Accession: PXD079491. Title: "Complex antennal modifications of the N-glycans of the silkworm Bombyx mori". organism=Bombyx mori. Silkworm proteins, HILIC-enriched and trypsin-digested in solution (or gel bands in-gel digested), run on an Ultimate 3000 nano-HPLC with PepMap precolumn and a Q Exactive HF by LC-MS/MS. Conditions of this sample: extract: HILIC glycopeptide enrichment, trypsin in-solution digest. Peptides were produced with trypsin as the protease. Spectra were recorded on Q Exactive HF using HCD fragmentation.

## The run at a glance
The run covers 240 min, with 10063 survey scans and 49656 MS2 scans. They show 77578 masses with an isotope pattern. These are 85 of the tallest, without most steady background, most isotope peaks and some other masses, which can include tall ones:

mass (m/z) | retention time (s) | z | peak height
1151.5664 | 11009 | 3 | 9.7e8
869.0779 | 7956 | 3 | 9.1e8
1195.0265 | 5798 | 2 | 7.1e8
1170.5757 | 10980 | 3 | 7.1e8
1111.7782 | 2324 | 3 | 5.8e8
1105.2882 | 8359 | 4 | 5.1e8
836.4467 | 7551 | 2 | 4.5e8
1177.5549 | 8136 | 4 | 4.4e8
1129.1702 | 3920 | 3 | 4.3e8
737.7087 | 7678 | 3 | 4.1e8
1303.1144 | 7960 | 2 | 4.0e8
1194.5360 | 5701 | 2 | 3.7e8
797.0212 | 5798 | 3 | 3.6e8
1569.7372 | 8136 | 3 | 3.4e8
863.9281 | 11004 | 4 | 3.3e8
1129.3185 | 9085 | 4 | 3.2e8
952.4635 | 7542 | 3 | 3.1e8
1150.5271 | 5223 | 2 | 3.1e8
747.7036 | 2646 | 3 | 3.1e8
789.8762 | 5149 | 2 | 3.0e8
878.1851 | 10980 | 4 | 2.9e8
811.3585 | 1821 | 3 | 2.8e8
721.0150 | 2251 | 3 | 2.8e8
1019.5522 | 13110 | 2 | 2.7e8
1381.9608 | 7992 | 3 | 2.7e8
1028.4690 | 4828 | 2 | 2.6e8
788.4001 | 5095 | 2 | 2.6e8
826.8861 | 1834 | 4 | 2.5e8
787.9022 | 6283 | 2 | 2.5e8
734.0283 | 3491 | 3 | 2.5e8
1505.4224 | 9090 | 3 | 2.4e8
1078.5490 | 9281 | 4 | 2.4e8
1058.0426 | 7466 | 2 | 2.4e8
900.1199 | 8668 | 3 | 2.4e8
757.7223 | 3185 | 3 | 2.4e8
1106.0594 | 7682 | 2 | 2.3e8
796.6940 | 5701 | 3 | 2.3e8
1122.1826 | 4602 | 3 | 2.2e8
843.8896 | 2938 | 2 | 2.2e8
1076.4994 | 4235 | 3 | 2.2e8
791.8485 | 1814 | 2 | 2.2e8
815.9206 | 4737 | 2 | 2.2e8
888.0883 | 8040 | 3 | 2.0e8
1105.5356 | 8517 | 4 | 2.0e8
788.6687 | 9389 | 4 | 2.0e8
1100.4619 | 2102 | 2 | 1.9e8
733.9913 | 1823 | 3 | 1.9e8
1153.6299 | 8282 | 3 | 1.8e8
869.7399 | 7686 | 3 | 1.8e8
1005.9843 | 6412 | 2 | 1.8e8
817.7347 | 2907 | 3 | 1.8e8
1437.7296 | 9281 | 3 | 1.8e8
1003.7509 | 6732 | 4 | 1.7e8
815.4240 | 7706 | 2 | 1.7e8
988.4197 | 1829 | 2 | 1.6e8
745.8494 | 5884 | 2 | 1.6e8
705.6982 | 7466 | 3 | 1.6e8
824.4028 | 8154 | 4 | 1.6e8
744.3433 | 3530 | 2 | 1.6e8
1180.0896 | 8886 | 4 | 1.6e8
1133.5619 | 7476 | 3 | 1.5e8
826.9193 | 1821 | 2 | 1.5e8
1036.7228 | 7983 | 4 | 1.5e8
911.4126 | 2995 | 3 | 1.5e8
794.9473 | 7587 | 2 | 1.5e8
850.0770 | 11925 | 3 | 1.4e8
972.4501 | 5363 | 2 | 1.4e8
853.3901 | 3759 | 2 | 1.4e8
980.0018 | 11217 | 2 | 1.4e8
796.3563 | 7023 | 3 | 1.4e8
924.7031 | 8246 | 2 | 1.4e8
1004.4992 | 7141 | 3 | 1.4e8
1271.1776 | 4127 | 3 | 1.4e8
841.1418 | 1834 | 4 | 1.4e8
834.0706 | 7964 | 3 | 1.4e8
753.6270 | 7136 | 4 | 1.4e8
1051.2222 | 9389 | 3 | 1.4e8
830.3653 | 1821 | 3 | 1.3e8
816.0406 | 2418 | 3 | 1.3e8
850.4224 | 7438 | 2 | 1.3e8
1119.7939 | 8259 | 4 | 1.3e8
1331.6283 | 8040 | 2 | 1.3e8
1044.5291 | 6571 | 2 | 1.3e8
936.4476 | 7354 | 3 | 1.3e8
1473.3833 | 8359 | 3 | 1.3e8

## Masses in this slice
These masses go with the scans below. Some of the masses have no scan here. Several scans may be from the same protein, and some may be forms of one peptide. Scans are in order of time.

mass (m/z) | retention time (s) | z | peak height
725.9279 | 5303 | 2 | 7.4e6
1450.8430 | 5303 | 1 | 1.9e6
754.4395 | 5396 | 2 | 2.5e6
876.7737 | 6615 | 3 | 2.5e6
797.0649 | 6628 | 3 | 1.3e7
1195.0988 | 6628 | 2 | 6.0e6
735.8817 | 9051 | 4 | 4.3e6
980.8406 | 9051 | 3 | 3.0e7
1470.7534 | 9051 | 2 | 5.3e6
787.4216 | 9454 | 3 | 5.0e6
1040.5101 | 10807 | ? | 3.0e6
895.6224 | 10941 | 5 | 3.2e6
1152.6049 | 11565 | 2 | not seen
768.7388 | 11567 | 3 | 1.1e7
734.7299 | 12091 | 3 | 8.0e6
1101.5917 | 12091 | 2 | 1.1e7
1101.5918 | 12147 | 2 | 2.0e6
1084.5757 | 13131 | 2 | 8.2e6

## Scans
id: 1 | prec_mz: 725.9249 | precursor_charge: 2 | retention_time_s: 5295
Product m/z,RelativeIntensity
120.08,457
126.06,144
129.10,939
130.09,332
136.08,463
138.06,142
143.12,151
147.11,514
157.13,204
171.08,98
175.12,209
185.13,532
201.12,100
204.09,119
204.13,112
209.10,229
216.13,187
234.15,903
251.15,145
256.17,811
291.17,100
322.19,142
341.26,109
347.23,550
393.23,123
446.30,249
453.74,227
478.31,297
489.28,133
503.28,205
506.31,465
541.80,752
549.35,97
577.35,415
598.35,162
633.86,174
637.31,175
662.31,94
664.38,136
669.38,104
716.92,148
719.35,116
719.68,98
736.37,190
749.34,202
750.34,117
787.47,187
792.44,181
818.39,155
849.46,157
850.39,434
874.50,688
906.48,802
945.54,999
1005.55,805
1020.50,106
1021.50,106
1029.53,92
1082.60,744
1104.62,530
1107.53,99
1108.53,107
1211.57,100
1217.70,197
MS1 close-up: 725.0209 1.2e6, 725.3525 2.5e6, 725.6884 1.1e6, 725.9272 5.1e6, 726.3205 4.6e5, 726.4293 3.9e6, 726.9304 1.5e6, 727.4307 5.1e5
Putative peptide: LAALHASGANVVLSK, probability 99%
Source protein: T-complex protein 1 subunit eta (A0A8R2APR7)
Fragment annotation:
129.10 y(1)-H2O
130.09 y(1)-NH3
147.11 y(1)
157.13 a(2)
185.13 b(2)
201.12 LS internal
209.10 HA internal
216.13 y(2)-H2O
234.15 y(2)
251.15 LH internal
256.17 b(3)
322.19 ALH internal
347.23 y(3)
393.23 AALH internal
446.30 y(4)
453.74 b(10)²⁺
478.31 a(5)
503.28 b(11)²⁺
506.31 b(5)
541.80 y(11)²⁺
549.35 a(6)
577.35 b(6)
598.35 y(12)²⁺
633.86 y(13)²⁺
664.38 b(7)
669.38 y(14)²⁺
716.92 precursor-H2O²⁺
787.47 y(8)
792.44 b(9)
874.50 y(9)
906.48 b(10)
945.54 y(10)
1005.55 b(11)
1082.60 y(11)
1104.62 b(12)
1217.70 b(13)
Likely interfering peptide: TKSESGVEFTSGITSNQESGK [z=3] - y(2) 204.13, y(3) 291.17, y(6) 662.31, y(7) 749.34, b(8) 818.39, y(8) 850.39, y(10) 1020.50, y(11) 1107.53

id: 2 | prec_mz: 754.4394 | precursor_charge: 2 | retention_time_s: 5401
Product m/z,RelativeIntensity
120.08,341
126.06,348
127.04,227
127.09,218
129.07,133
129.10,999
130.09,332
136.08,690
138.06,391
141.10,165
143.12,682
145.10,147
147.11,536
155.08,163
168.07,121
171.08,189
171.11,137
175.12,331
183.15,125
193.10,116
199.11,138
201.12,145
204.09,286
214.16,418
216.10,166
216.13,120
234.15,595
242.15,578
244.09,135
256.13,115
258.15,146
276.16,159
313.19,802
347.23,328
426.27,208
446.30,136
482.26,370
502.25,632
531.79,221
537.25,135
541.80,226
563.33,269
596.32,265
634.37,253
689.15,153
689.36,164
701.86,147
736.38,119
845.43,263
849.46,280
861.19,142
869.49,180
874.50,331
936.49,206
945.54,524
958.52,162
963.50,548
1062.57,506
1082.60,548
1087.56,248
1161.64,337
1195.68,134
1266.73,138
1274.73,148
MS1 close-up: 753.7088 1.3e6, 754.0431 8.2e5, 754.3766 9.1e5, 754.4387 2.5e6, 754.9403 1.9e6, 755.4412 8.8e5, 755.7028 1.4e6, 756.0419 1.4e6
Compared with scan 1, this peptide measures about 57.03 Da heavier. Recurring here: that scan's y(1), y(2), y(3), y(4), y(9), y(10), y(11) and y(11)²⁺. Shifted by that mass: that scan's b(2) to 242.15, b(3) to 313.19, b(5) to 563.33, b(6) to 634.37, b(9) to 849.46.
Putative peptide: [+57.0215]-LAALHASGANVVLSK, probability 80%; alternatively none of these, probability 20%
Source protein: T-complex protein 1 subunit eta (A0A8R2APR7), if the peptide is right
Fragment annotation:
129.07 GA internal
129.10 y(1)-H2O
130.09 y(1)-NH3
143.12 a(1)
147.11 y(1)
171.11 b(1)
201.12 LS internal
214.16 a(2)
216.10 ASG internal
216.13 y(2)-H2O
234.15 y(2)
242.15 b(2)
313.19 b(3)
347.23 y(3)
426.27 b(4)
446.30 y(4)
482.26 b(10)²⁺
531.79 b(11)²⁺
541.80 y(11)²⁺
563.33 b(5)
634.37 b(6)
849.46 b(9)
874.50 y(9)
945.54 y(10)
963.50 b(10)
1062.57 b(11)
1082.60 y(11)
1161.64 b(12)
1195.68 y(12)
1266.73 y(13)
1274.73 b(13)

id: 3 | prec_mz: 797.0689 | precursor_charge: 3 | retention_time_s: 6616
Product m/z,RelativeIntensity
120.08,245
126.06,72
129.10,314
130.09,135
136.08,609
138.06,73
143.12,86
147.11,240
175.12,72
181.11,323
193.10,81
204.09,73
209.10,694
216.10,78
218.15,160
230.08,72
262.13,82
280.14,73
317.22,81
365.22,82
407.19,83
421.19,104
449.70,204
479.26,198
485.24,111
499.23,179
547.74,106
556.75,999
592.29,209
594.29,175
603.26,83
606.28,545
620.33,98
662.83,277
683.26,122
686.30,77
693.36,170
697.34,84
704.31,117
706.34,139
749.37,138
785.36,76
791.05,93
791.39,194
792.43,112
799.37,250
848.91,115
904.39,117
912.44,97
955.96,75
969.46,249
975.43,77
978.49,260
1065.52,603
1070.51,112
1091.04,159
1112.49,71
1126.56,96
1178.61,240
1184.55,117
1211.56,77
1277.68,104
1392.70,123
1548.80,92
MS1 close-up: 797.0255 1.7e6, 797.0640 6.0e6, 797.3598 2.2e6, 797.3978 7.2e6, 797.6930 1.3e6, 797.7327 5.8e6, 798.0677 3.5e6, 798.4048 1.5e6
Putative peptide: HAAGEHTHGVDVISGEVVDNFAK, probability 99%
Source protein: T-complex protein 1 subunit eta (A0A8R2APR7)
Fragment annotation:
120.08 immonium F
129.10 y(1)-H2O
130.09 y(1)-NH3
147.11 y(1)
181.11 a(2)
209.10 b(2)
218.15 y(2)
230.08 DN internal
262.13 b(3)-H2O
280.14 b(3)
365.22 y(3)
421.19 b(8)²⁺
449.70 b(9)²⁺
479.26 y(4)
499.23 b(10)²⁺
547.74 b(11)-H2O²⁺
556.75 b(11)²⁺
594.29 y(5)
603.26 b(6)
606.28 b(12)²⁺
662.83 b(13)²⁺
686.30 b(7)-H2O
693.36 y(6)
697.34 b(14)-H2O²⁺
704.31 b(7)
706.34 b(14)²⁺
791.05 precursor-H2O³⁺
791.39 precursor-NH3³⁺
792.43 y(7)
799.37 b(16)²⁺
848.91 b(17)²⁺
955.96 b(19)²⁺
978.49 y(9)
1065.52 y(10)
1091.04 y(21)²⁺
1112.49 b(11)
1126.56 y(22)²⁺
1178.61 y(11)
1211.56 b(12)
1277.68 y(12)
1392.70 y(13)
1548.80 y(15)

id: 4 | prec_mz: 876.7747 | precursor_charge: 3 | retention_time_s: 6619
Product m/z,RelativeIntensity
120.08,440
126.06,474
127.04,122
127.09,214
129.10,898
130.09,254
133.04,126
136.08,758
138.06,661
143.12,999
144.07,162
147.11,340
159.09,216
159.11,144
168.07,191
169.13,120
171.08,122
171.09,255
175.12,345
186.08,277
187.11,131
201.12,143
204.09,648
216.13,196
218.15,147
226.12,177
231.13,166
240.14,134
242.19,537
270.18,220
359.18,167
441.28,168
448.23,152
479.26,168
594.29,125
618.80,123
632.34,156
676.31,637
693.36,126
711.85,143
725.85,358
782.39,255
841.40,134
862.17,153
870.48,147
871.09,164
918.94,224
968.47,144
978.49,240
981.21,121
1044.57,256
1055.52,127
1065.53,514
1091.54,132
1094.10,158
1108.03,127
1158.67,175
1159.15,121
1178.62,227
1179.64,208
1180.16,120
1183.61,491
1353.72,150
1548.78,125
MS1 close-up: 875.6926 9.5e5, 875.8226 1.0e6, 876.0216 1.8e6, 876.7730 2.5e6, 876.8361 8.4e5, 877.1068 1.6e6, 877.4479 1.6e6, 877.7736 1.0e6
Relative to scan 3, this peptide measures about 239.12 Da heavier. Recurring here: scan 3's y(1), y(2), y(4), y(5), y(6), y(9), y(10) and y(11). Shifted by that mass, divided by the ion's charge: that scan's b(2) to 448.23 (b(4) here), b(10)²⁺ to 618.80 (b(12)²⁺ here), b(11)²⁺ to 676.31 (b(13)²⁺ here), b(12)²⁺ to 725.85 (b(14)²⁺ here), b(13)²⁺ to 782.39 (b(15)²⁺ here).
Putative peptide: [-17.0265]-QKHAAGEHTHGVDVISGEVVDNFAK, probability 99%
Source protein: T-complex protein 1 subunit eta (A0A8R2APR7)
Fragment annotation:
120.08 immonium F
129.10 y(1)-H2O
130.09 y(1)-NH3
147.11 y(1)
201.12 y(2)-NH3
218.15 y(2)
240.14 b(2)
359.18 b(3)-H2O
448.23 b(4)
479.26 y(4)
594.29 y(5)
618.80 b(12)²⁺
676.31 b(13)²⁺
693.36 y(6)
725.85 b(14)²⁺
782.39 b(15)²⁺
871.09 precursor-NH3³⁺
918.94 b(18)²⁺
968.47 b(19)²⁺
978.49 y(9)
1055.52 y(20)²⁺
1065.53 y(10)
1178.62 y(11)

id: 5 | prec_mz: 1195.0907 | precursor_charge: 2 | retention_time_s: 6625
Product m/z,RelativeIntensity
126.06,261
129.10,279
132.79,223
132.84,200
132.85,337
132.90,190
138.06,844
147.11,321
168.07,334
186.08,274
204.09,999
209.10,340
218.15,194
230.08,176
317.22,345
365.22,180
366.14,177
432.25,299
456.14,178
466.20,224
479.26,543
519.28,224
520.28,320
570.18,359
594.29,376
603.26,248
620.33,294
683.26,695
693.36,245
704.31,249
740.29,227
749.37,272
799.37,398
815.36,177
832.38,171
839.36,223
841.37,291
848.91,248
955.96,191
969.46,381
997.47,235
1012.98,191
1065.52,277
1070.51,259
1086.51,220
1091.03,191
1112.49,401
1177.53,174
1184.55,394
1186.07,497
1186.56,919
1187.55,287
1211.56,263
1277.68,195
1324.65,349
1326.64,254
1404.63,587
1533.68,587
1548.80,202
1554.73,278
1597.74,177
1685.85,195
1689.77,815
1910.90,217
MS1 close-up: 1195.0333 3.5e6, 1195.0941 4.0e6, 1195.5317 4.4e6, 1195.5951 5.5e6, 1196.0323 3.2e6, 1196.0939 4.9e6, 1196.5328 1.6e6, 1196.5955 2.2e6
The same neutral mass as scan 3, at another charge and at about the same time. Shared peaks include that scan's y(3), y(4), y(5), y(6), y(10), y(12), y(15) and y(21)²⁺.
Putative peptide: HAAGEHTHGVDVISGEVVDNFAK, probability 99%
Source protein: T-complex protein 1 subunit eta (A0A8R2APR7)
Fragment annotation:
129.10 y(1)-H2O
147.11 y(1)
209.10 b(2)
218.15 y(2)
230.08 DN internal
365.22 y(3)
466.20 b(5)
479.26 y(4)
594.29 y(5)
603.26 b(6)
693.36 y(6)
704.31 b(7)
799.37 b(16)²⁺
841.37 b(8)
848.91 b(17)²⁺
955.96 b(19)²⁺
969.46 a(10)
997.47 b(10)
1012.98 b(20)²⁺
1065.52 y(10)
1086.51 b(21)²⁺
1091.03 y(21)²⁺
1112.49 b(11)
1186.07 precursor-H2O²⁺
1186.56 precursor-NH3²⁺
1211.56 b(12)
1277.68 y(12)
1324.65 b(13)
1548.80 y(15)
1597.74 b(16)
1685.85 y(16)
1910.90 b(19)

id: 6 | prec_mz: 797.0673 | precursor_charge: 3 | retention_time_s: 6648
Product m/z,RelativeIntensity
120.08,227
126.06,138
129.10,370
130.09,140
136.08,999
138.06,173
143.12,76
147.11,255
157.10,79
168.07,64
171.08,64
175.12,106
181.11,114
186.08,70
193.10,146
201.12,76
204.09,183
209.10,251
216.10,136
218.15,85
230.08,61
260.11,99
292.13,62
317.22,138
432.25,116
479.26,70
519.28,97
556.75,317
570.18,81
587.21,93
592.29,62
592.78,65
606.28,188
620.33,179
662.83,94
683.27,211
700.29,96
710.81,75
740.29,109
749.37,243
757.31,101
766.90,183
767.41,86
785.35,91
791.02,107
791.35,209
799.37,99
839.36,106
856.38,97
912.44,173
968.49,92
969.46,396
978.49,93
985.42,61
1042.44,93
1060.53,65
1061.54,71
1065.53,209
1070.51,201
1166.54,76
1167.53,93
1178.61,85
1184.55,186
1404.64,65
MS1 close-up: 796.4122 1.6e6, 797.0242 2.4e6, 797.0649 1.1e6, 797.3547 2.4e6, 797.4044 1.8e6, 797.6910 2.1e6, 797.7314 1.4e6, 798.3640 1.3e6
The same precursor as scan 3. Shared peaks include that scan's b(13)²⁺, b(16)²⁺, y(1), y(2), y(4), y(9), y(10) and y(11).
Putative peptide: HAAGEHTHGVDVISGEVVDNFAK, probability 90%
Source protein: T-complex protein 1 subunit eta (A0A8R2APR7)
Fragment annotation:
120.08 immonium F
129.10 y(1)-H2O
130.09 y(1)-NH3
147.11 y(1)
181.11 a(2)
201.12 y(2)-NH3
209.10 b(2)
218.15 y(2)
479.26 y(4)
556.75 b(11)²⁺
606.28 b(12)²⁺
662.83 b(13)²⁺
799.37 b(16)²⁺
978.49 y(9)
1065.53 y(10)
1178.61 y(11)

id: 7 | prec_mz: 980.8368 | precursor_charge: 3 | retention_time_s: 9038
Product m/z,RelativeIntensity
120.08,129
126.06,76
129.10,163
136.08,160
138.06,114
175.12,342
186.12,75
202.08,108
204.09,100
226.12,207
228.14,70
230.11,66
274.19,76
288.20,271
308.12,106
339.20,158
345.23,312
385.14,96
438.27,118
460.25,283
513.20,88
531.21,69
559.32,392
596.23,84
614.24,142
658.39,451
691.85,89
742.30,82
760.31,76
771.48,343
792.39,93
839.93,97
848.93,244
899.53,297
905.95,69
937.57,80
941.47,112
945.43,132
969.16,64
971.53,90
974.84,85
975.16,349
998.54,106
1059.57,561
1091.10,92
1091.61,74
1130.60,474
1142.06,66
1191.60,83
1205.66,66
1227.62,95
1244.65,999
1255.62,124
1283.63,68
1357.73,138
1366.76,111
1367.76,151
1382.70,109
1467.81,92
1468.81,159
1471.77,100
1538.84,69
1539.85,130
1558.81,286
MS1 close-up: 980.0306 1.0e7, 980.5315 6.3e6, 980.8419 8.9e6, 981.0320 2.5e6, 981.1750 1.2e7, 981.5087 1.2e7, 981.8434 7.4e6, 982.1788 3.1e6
Putative peptide: EGTDQTQGKPQLVSNINAC[+57.0215]QLVVDAVR, probability 99%
Source protein: T-complex protein 1 subunit eta (A0A8R2APR7)
Fragment annotation:
175.12 y(1)
186.12 GK internal
202.08 SN internal
226.12 PQ internal
228.14 NI internal
230.11 QT internal
274.19 y(2)
339.20 PQL internal
345.23 y(3)
385.14 b(4)-H2O
438.27 PQLV internal
460.25 y(4)
513.20 b(5)-H2O
531.21 b(5)
559.32 y(5)
614.24 b(6)-H2O
658.39 y(6)
691.85 b(13)²⁺
742.30 b(7)-H2O
760.31 b(7)
771.48 y(7)
792.39 b(15)²⁺
839.93 b(16)-H2O²⁺
848.93 b(16)²⁺
899.53 y(8)
905.95 b(17)²⁺
941.47 b(18)²⁺
945.43 b(9)
974.84 precursor-H2O³⁺
975.16 precursor-NH3³⁺
998.54 y(18)²⁺
1059.57 y(9)
1091.10 y(20)²⁺
1130.60 y(10)
1142.06 b(21)²⁺
1191.60 b(22)²⁺
1205.66 y(22)²⁺
1227.62 y(11)-NH3
1244.65 y(11)
1283.63 b(12)
1357.73 y(12)
1382.70 b(13)
1471.77 y(13)
1558.81 y(14)

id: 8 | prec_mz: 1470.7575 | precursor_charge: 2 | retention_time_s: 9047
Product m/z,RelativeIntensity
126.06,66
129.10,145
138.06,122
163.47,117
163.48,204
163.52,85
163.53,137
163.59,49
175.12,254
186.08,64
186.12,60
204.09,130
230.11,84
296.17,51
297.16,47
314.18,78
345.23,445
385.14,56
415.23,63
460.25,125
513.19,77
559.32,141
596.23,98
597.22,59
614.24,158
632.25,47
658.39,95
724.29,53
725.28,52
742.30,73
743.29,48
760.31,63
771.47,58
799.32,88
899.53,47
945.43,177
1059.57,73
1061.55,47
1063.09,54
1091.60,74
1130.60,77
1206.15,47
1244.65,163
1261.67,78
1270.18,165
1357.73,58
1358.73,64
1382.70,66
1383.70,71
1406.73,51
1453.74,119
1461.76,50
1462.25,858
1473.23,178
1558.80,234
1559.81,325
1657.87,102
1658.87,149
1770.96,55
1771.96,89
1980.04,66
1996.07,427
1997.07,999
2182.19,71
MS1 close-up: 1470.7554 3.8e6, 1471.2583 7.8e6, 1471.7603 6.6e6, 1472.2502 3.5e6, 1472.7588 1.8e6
The same neutral mass as scan 7, at another charge and at about the same time. Shared peaks include scan 7's y(6), y(7), y(8), y(9), y(10), y(11), y(12) and y(14).
Putative peptide: EGTDQTQGKPQLVSNINAC[+57.0215]QLVVDAVR, probability 99%
Source protein: T-complex protein 1 subunit eta (A0A8R2APR7)
Fragment annotation:
175.12 y(1)
186.12 GK internal
230.11 QT internal
314.18 QGK internal
345.23 y(3)
385.14 b(4)-H2O
415.23 TQGK internal
460.25 y(4)
513.19 b(5)-H2O
559.32 y(5)
614.24 b(6)-H2O
632.25 b(6)
658.39 y(6)
742.30 b(7)-H2O
743.29 b(7)-NH3
760.31 b(7)
771.47 y(7)
799.32 b(8)-H2O
899.53 y(8)
945.43 b(9)
1059.57 y(9)
1130.60 y(10)
1244.65 y(11)
1357.73 y(12)
1358.73 y(12) iso1
1382.70 b(13)
1383.70 b(26)²⁺
1462.25 precursor-NH3²⁺
1558.80 y(14)
1559.81 y(14) iso1
1657.87 y(15)
1658.87 y(15) iso1
1770.96 y(16)
1771.96 y(16) iso1
1996.07 y(18)
1997.07 y(18) iso1

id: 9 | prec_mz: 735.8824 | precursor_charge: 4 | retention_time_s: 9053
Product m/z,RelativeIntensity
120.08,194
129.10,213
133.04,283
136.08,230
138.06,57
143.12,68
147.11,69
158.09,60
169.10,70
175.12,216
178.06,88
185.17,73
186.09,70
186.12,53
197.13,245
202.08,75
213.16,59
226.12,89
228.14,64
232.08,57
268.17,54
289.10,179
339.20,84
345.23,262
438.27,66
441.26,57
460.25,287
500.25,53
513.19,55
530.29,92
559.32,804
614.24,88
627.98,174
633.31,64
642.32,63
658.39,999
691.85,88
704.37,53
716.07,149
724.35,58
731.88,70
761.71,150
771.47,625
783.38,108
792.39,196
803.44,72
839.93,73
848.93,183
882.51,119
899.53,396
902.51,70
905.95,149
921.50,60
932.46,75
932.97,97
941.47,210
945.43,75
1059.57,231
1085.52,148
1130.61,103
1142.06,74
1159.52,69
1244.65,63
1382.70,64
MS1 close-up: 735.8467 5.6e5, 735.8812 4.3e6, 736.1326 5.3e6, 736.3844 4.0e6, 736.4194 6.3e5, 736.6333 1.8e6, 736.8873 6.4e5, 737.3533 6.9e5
The same neutral mass as scan 8, at another charge and at about the same time. Shared peaks include that scan's y(4), y(5), y(6), y(7), y(8), y(9), y(10) and y(11).
Putative peptide: EGTDQTQGKPQLVSNINAC[+57.0215]QLVVDAVR, probability 99%
Source protein: T-complex protein 1 subunit eta (A0A8R2APR7)
Fragment annotation:
133.04 immonium C(cam)
158.09 y(1)-NH3
175.12 y(1)
185.17 LV-CO internal
186.09 QG internal
186.12 GK internal
202.08 SN internal
213.16 LV internal
226.12 PQ internal
228.14 NI internal
232.08 AC[+57.0215] internal
289.10 C[+57.0215]Q internal
339.20 PQL internal
345.23 y(3)
438.27 PQLV internal
441.26 y(8)-H2O²⁺
460.25 y(4)
513.19 b(5)-H2O
530.29 y(9)²⁺
559.32 y(5)
614.24 b(6)-H2O
633.31 b(12)-H2O²⁺
642.32 b(12)²⁺
658.39 y(6)
691.85 b(13)²⁺
771.47 y(7)
783.38 b(15)-H2O²⁺
792.39 b(15)²⁺
839.93 b(16)-H2O²⁺
848.93 b(16)²⁺
882.51 y(8)-NH3
899.53 y(8)
905.95 b(17)²⁺
932.46 b(18)-H2O²⁺
932.97 b(18)-NH3²⁺
941.47 b(18)²⁺
945.43 b(9)
1059.57 y(9)
1085.52 b(20)²⁺
1130.61 y(10)
1142.06 b(21)²⁺
1244.65 y(11)
1382.70 b(13)

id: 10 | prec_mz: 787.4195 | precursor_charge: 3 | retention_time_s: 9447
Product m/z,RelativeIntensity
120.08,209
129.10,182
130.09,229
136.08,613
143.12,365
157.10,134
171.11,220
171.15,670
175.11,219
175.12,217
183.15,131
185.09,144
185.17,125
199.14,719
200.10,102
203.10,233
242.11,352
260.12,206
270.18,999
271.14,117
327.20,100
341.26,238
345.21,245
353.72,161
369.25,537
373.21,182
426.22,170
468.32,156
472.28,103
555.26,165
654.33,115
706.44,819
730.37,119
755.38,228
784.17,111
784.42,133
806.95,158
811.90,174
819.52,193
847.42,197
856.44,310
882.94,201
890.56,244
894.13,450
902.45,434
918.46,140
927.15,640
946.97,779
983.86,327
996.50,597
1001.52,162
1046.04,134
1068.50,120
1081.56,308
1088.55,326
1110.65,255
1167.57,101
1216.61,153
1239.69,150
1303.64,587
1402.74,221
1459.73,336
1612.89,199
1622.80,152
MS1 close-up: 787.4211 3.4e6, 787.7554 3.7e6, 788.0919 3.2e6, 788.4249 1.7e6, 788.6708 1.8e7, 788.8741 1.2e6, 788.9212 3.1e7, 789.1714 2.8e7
Putative peptide: VVAVVGAAAYGVSQSVFTVEGGHR, probability 99%
Source protein: Prohibitin (693108, Q2F5N1)
Fragment annotation:
120.08 immonium F
129.10 VG-CO internal
136.08 immonium Y
143.12 VA-CO internal
157.10 VG internal
171.11 VA internal
171.15 a(2)
175.12 y(1)
199.14 b(2)
200.10 GAA internal
270.18 b(3)
271.14 GAAA internal
327.20 AVVG internal
341.26 a(4)
369.25 b(4)
426.22 y(4)
468.32 b(5)
555.26 y(5)
654.33 y(6)
730.37 y(14)²⁺
755.38 y(7)
811.90 y(15)²⁺
847.42 y(16)²⁺
882.94 y(17)²⁺
902.45 y(8)
918.46 y(18)²⁺
946.97 y(19)²⁺
996.50 y(20)²⁺
1001.52 y(9)
1046.04 y(21)²⁺
1081.56 y(22)²⁺
1088.55 y(10)
1216.61 y(11)
1303.64 y(12)
1459.73 y(14)
1622.80 y(15)

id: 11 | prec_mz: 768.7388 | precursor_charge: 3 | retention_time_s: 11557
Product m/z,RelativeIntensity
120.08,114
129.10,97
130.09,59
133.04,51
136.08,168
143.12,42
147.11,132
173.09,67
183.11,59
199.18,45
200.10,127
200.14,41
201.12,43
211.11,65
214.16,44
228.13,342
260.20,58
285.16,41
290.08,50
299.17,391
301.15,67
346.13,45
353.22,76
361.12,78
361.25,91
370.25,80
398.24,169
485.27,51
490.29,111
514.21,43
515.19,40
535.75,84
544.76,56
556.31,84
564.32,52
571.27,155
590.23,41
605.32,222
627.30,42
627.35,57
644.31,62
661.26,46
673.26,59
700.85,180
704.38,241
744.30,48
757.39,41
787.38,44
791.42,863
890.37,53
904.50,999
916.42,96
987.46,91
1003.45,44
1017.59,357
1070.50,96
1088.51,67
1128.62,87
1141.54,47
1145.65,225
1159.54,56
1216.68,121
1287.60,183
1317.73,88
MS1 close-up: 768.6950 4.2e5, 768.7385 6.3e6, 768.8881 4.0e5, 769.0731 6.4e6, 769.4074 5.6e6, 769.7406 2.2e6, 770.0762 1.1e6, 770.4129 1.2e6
Putative peptide: LNAVSAAC[+57.0215]EATAQILSVDETIK, probability 99%
Source protein: T-complex protein 1 subunit eta (A0A8R2APR7)
Fragment annotation:
129.10 y(1)-H2O
130.09 y(1)-NH3
133.04 immonium C(cam)
147.11 y(1)
173.09 AT internal
183.11 LS-H2O internal
200.10 AQ internal
200.14 a(2)
201.12 LS internal
211.11 b(2)-NH3
228.13 b(2)
260.20 y(2)
285.16 NAV internal
290.08 C[+57.0215]E internal
299.17 b(3)
301.15 TAQ internal
346.13 DET internal
361.12 AC[+57.0215]E internal
361.25 y(3)
370.25 a(4)
398.24 b(4)
485.27 b(5)
490.29 y(4)
556.31 b(6)
564.32 y(10)-H2O²⁺
605.32 y(5)
627.35 b(7)
704.38 y(6)
787.38 b(8)
791.42 y(7)
904.50 y(8)
916.42 b(9)
987.46 b(10)
1017.59 y(9)
1070.50 b(11)-H2O
1088.51 b(11)
1128.62 y(10)-NH3
1141.54 b(12)-H2O
1145.65 y(10)
1159.54 b(12)
1216.68 y(11)
1287.60 b(13)
1317.73 y(12)

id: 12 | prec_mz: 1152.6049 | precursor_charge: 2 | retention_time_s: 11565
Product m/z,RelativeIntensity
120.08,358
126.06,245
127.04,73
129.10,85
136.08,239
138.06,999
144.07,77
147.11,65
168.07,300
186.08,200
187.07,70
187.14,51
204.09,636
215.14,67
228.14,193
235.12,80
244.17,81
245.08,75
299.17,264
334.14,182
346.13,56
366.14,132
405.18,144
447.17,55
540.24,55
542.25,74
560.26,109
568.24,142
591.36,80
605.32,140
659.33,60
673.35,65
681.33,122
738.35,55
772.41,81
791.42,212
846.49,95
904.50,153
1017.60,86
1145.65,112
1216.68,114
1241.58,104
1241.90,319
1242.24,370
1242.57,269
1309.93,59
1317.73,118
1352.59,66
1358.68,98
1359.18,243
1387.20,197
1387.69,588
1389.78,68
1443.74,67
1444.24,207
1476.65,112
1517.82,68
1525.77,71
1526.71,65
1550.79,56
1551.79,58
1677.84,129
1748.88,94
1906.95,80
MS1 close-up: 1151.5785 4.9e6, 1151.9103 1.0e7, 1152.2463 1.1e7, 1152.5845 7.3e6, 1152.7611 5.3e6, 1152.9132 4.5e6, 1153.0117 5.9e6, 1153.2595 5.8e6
Same neutral mass as scan 11, in a different charge state and at about the same time. Shared peaks include scan 11's b(3), y(1), y(5), y(7), y(8), y(10), y(11) and y(12).
Putative peptide: LNAVSAAC[+57.0215]EATAQILSVDETIK, probability 99%
Source protein: T-complex protein 1 subunit eta (A0A8R2APR7)
Fragment annotation:
129.10 y(1)-H2O
147.11 y(1)
228.14 b(2)
299.17 b(3)
605.32 y(5)
791.42 y(7)
904.50 y(8)
1145.65 y(10)
1216.68 y(11)
1317.73 y(12)
1517.82 y(14)
1677.84 y(15)
1748.88 y(16)
1906.95 y(18)
Likely interfering peptide: GEFAYIGPDGVTYAVTYVANEGGFQPSAPHIPK [z=3] - b(2) 187.07, y(2) 244.17, b(3) 334.14, b(4) 405.18, b(5) 568.24, y(5) 591.36, b(6) 681.33, b(7) 738.35, y(8) 846.49

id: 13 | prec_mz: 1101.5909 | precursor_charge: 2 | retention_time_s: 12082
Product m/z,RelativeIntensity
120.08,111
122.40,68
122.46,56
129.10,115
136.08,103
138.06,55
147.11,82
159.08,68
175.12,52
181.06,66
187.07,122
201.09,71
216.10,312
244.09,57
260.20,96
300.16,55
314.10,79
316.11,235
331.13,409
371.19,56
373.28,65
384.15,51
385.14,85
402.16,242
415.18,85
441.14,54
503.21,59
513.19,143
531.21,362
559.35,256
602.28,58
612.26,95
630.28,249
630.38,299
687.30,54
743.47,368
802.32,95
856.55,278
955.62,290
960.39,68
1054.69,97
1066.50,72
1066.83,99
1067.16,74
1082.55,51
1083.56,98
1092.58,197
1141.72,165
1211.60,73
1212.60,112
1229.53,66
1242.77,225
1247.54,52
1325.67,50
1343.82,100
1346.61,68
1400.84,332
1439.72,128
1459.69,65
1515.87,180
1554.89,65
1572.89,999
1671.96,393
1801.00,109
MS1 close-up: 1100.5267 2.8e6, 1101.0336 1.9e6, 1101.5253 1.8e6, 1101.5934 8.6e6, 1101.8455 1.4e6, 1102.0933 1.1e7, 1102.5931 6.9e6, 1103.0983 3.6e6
Putative peptide: SQDAEVGDGTTSVVILAGEILK, probability 99%
Source protein: T-complex protein 1 subunit eta (A0A8R2APR7)
Fragment annotation:
129.10 y(1)-H2O
147.11 y(1)
159.08 GT internal
187.07 DA internal
201.09 AE internal
216.10 b(2)
244.09 QD internal
260.20 y(2)
300.16 AEV internal
314.10 b(3)-NH3
316.11 DAE internal
331.13 b(3)
371.19 LAGE internal
373.28 y(3)
384.15 b(4)-H2O
385.14 b(4)-NH3
402.16 b(4)
415.18 DAEV internal
503.21 a(5)
513.19 b(5)-H2O
531.21 b(5)
559.35 y(5)
602.28 a(6)
612.26 b(6)-H2O
630.28 b(6)
630.38 y(6)
687.30 b(7)
743.47 y(7)
802.32 b(8)
856.55 y(8)
955.62 y(9)
960.39 b(10)
1054.69 y(10)
1092.58 precursor-H2O²⁺
1141.72 y(11)
1229.53 b(13)-H2O
1242.77 y(12)
1247.54 b(13)
1343.82 y(13)
1346.61 b(14)
1400.84 y(14)
1459.69 b(15)
1515.87 y(15)
1554.89 y(16)-H2O
1572.89 y(16)
1671.96 y(17)
1801.00 y(18)

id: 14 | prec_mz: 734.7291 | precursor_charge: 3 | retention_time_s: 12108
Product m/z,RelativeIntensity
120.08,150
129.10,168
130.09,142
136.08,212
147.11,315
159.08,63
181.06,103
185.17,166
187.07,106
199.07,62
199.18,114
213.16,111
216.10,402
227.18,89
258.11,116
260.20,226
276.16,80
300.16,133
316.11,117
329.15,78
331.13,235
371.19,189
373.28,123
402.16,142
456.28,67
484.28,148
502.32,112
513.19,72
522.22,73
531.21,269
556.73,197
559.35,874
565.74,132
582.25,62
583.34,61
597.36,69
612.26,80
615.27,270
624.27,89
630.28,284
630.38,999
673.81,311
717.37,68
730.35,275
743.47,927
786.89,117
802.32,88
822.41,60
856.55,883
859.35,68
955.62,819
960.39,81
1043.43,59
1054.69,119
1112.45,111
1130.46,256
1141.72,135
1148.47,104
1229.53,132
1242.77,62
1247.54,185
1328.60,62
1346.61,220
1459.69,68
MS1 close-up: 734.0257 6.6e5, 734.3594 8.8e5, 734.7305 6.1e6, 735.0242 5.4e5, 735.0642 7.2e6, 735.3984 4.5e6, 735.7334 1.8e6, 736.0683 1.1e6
Same neutral mass as scan 13, in a different charge state and at about the same time. Shared peaks include scan 13's y(5), y(6), y(7), y(8), y(9), y(10), y(11) and y(12).
Putative peptide: SQDAEVGDGTTSVVILAGEILK, probability 99%
Source protein: T-complex protein 1 subunit eta (A0A8R2APR7)
Fragment annotation:
129.10 y(1)-H2O
130.09 y(1)-NH3
147.11 y(1)
159.08 GT internal
185.17 VI-CO internal
187.07 DA internal
199.07 b(2)-NH3
199.18 IL-CO internal
213.16 VI internal
216.10 b(2)
227.18 IL internal
258.11 AGE internal
260.20 y(2)
300.16 AEV internal
316.11 DAE internal
329.15 VGDG internal
331.13 b(3)
371.19 LAGE internal
373.28 y(3)
402.16 b(4)
502.32 y(4)
513.19 b(5)-H2O
531.21 b(5)
559.35 y(5)
612.26 b(6)-H2O
630.28 b(6)
630.38 y(6)
743.47 y(7)
802.32 b(8)
856.55 y(8)
859.35 b(9)
955.62 y(9)
960.39 b(10)
1043.43 b(11)-H2O
1054.69 y(10)
1130.46 b(12)-H2O
1141.72 y(11)
1148.47 b(12)
1229.53 b(13)-H2O
1242.77 y(12)
1247.54 b(13)
1328.60 b(14)-H2O
1346.61 b(14)
1459.69 b(15)

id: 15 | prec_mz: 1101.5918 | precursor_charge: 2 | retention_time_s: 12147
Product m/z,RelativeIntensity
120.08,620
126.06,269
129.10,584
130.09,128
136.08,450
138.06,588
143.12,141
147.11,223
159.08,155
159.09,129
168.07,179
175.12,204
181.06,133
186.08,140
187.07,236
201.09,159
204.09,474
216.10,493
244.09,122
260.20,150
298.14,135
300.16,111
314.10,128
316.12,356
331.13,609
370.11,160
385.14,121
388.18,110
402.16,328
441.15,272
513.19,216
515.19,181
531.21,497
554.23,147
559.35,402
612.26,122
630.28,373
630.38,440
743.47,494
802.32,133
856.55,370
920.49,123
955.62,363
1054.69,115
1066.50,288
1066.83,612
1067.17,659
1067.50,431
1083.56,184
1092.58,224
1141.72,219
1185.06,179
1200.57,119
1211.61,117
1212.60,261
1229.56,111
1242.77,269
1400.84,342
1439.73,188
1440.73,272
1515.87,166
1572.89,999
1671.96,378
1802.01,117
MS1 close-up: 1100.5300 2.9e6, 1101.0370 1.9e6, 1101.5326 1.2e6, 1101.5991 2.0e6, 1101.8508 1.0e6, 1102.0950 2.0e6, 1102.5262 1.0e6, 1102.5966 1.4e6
The same precursor as scan 13. The peaks in common include that scan's y(9), y(10), y(11), y(12), y(14), y(15), y(16) and y(17).
Putative peptide: SQDAEVGDGTTSVVILAGEILK, probability 99%
Source protein: T-complex protein 1 subunit eta (A0A8R2APR7)
Fragment annotation:
129.10 y(1)-H2O
130.09 y(1)-NH3
147.11 y(1)
159.08 GT internal
187.07 DA internal
201.09 AE internal
216.10 b(2)
244.09 QD internal
260.20 y(2)
300.16 AEV internal
314.10 b(3)-NH3
316.12 DAE internal
331.13 b(3)
385.14 b(4)-NH3
402.16 b(4)
513.19 b(5)-H2O
531.21 b(5)
559.35 y(5)
612.26 b(6)-H2O
630.28 b(6)
630.38 y(6)
743.47 y(7)
802.32 b(8)
856.55 y(8)
955.62 y(9)
1054.69 y(10)
1092.58 precursor-H2O²⁺
1141.72 y(11)
1242.77 y(12)
1400.84 y(14)
1515.87 y(15)
1572.89 y(16)
1671.96 y(17)

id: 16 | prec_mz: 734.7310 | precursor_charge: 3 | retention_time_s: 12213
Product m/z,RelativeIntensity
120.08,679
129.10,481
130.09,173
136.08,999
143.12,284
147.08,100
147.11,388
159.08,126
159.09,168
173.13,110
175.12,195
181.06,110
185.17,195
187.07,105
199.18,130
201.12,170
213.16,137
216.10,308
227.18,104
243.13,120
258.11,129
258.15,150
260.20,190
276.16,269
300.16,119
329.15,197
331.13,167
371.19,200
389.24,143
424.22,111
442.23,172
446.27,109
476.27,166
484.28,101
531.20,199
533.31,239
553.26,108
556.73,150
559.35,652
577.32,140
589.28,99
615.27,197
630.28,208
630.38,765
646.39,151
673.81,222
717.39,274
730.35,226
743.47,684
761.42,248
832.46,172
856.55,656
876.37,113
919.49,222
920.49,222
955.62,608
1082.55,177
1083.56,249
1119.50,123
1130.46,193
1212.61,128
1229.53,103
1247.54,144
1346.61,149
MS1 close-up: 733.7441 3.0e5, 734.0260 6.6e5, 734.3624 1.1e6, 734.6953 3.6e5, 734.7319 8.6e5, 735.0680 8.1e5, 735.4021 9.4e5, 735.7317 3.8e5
Same neutral mass as scan 15, in a different charge state. Recurring here: that scan's b(6), y(1), y(2), y(5), y(6), y(7), y(8) and y(9).
Putative peptide: SQDAEVGDGTTSVVILAGEILK, probability 99%
Source protein: T-complex protein 1 subunit eta (A0A8R2APR7)
Fragment annotation:
129.10 y(1)-H2O
130.09 y(1)-NH3
147.11 y(1)
216.10 b(2)
258.11 AGE internal
260.20 y(2)
300.16 AEV internal
329.15 VGDG internal
331.13 b(3)
371.19 LAGE internal
531.20 b(5)
559.35 y(5)
630.28 b(6)
630.38 y(6)
743.47 y(7)
856.55 y(8)
955.62 y(9)
1130.46 b(12)-H2O
1229.53 b(13)-H2O
1247.54 b(13)
1346.61 b(14)
Likely interfering peptide: SSGGGTTDVNIEYSADLSALSR [z=3] - y(1) 175.12, y(4) 446.27, y(5) 533.31, y(6) 646.39, y(7) 761.42, y(8) 832.46, b(10) 876.37, y(9) 919.49, y(10) 1082.55

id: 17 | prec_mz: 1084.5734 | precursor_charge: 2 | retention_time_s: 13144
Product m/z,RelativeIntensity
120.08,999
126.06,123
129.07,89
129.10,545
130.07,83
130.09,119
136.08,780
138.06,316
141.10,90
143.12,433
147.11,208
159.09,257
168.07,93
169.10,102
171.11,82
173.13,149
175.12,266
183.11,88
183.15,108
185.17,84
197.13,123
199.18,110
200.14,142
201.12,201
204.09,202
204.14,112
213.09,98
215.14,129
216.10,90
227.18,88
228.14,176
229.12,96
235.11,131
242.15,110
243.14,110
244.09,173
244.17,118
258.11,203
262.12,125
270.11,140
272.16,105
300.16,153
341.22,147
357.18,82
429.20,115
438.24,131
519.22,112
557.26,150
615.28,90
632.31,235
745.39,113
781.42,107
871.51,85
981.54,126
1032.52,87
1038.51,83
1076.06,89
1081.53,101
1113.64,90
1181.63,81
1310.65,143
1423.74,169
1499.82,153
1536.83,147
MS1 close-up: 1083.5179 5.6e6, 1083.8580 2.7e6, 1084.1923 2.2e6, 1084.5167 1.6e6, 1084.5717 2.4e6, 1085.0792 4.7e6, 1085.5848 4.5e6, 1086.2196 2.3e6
Putative peptide: AADFNIILDDVSLTELSFGK, probability 99%
Source protein: Prohibitin (693108, Q2F5N1)
Fragment annotation:
120.08 immonium F
129.10 y(1)-H2O
130.09 y(1)-NH3
147.11 y(1)
204.14 y(2)
258.11 b(3)
341.22 NII internal
438.24 y(4)
519.22 b(5)
615.28 b(6)-NH3
632.31 b(6)
745.39 b(7)
781.42 y(7)
981.54 y(9)
1076.06 precursor-NH3²⁺
1310.65 y(12)
1423.74 y(13)
1536.83 y(14)

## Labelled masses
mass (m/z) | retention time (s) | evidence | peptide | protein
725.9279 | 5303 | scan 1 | LAALHASGANVVLSK | T-complex protein 1 subunit eta (A0A8R2APR7)
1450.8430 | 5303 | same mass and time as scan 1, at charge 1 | LAALHASGANVVLSK | T-complex protein 1 subunit eta (A0A8R2APR7)
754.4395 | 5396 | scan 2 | [+57.0215]-LAALHASGANVVLSK (uncertain) | T-complex protein 1 subunit eta (A0A8R2APR7), if the peptide is right
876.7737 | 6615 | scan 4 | [-17.0265]-QKHAAGEHTHGVDVISGEVVDNFAK | T-complex protein 1 subunit eta (A0A8R2APR7)
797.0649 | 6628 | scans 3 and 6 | HAAGEHTHGVDVISGEVVDNFAK | T-complex protein 1 subunit eta (A0A8R2APR7)
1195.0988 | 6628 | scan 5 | HAAGEHTHGVDVISGEVVDNFAK | T-complex protein 1 subunit eta (A0A8R2APR7)
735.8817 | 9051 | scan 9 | EGTDQTQGKPQLVSNINAC[+57.0215]QLVVDAVR | T-complex protein 1 subunit eta (A0A8R2APR7)
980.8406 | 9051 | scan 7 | EGTDQTQGKPQLVSNINAC[+57.0215]QLVVDAVR | T-complex protein 1 subunit eta (A0A8R2APR7)
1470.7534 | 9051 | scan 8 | EGTDQTQGKPQLVSNINAC[+57.0215]QLVVDAVR | T-complex protein 1 subunit eta (A0A8R2APR7)
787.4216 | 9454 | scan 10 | VVAVVGAAAYGVSQSVFTVEGGHR | Prohibitin (Q2F5N1)
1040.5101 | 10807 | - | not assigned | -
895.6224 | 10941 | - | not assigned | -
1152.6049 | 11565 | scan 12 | LNAVSAAC[+57.0215]EATAQILSVDETIK | T-complex protein 1 subunit eta (A0A8R2APR7)
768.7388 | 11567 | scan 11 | LNAVSAAC[+57.0215]EATAQILSVDETIK | T-complex protein 1 subunit eta (A0A8R2APR7)
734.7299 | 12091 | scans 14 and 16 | SQDAEVGDGTTSVVILAGEILK | T-complex protein 1 subunit eta (A0A8R2APR7)
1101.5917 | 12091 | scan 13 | SQDAEVGDGTTSVVILAGEILK | T-complex protein 1 subunit eta (A0A8R2APR7)
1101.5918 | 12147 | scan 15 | SQDAEVGDGTTSVVILAGEILK | T-complex protein 1 subunit eta (A0A8R2APR7)
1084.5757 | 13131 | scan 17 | AADFNIILDDVSLTELSFGK | Prohibitin (Q2F5N1)

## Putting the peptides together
- Scans 1, 3, 4, 5, 6, 7, 8, 9, 11, 12, 13, 14, 15 and 16: 6 peptides of T-complex protein 1 subunit eta (A0A8R2APR7). These scans cover residues 10-36, 84-105, 278-292, 466-490 and 500-521 of its 542 residues. Scan 2 may belong here too.
- Scans 10 and 17: 2 peptides of Prohibitin (693108, Q2F5N1). These scans cover residues 27-50 and 173-192 of its 299 residues.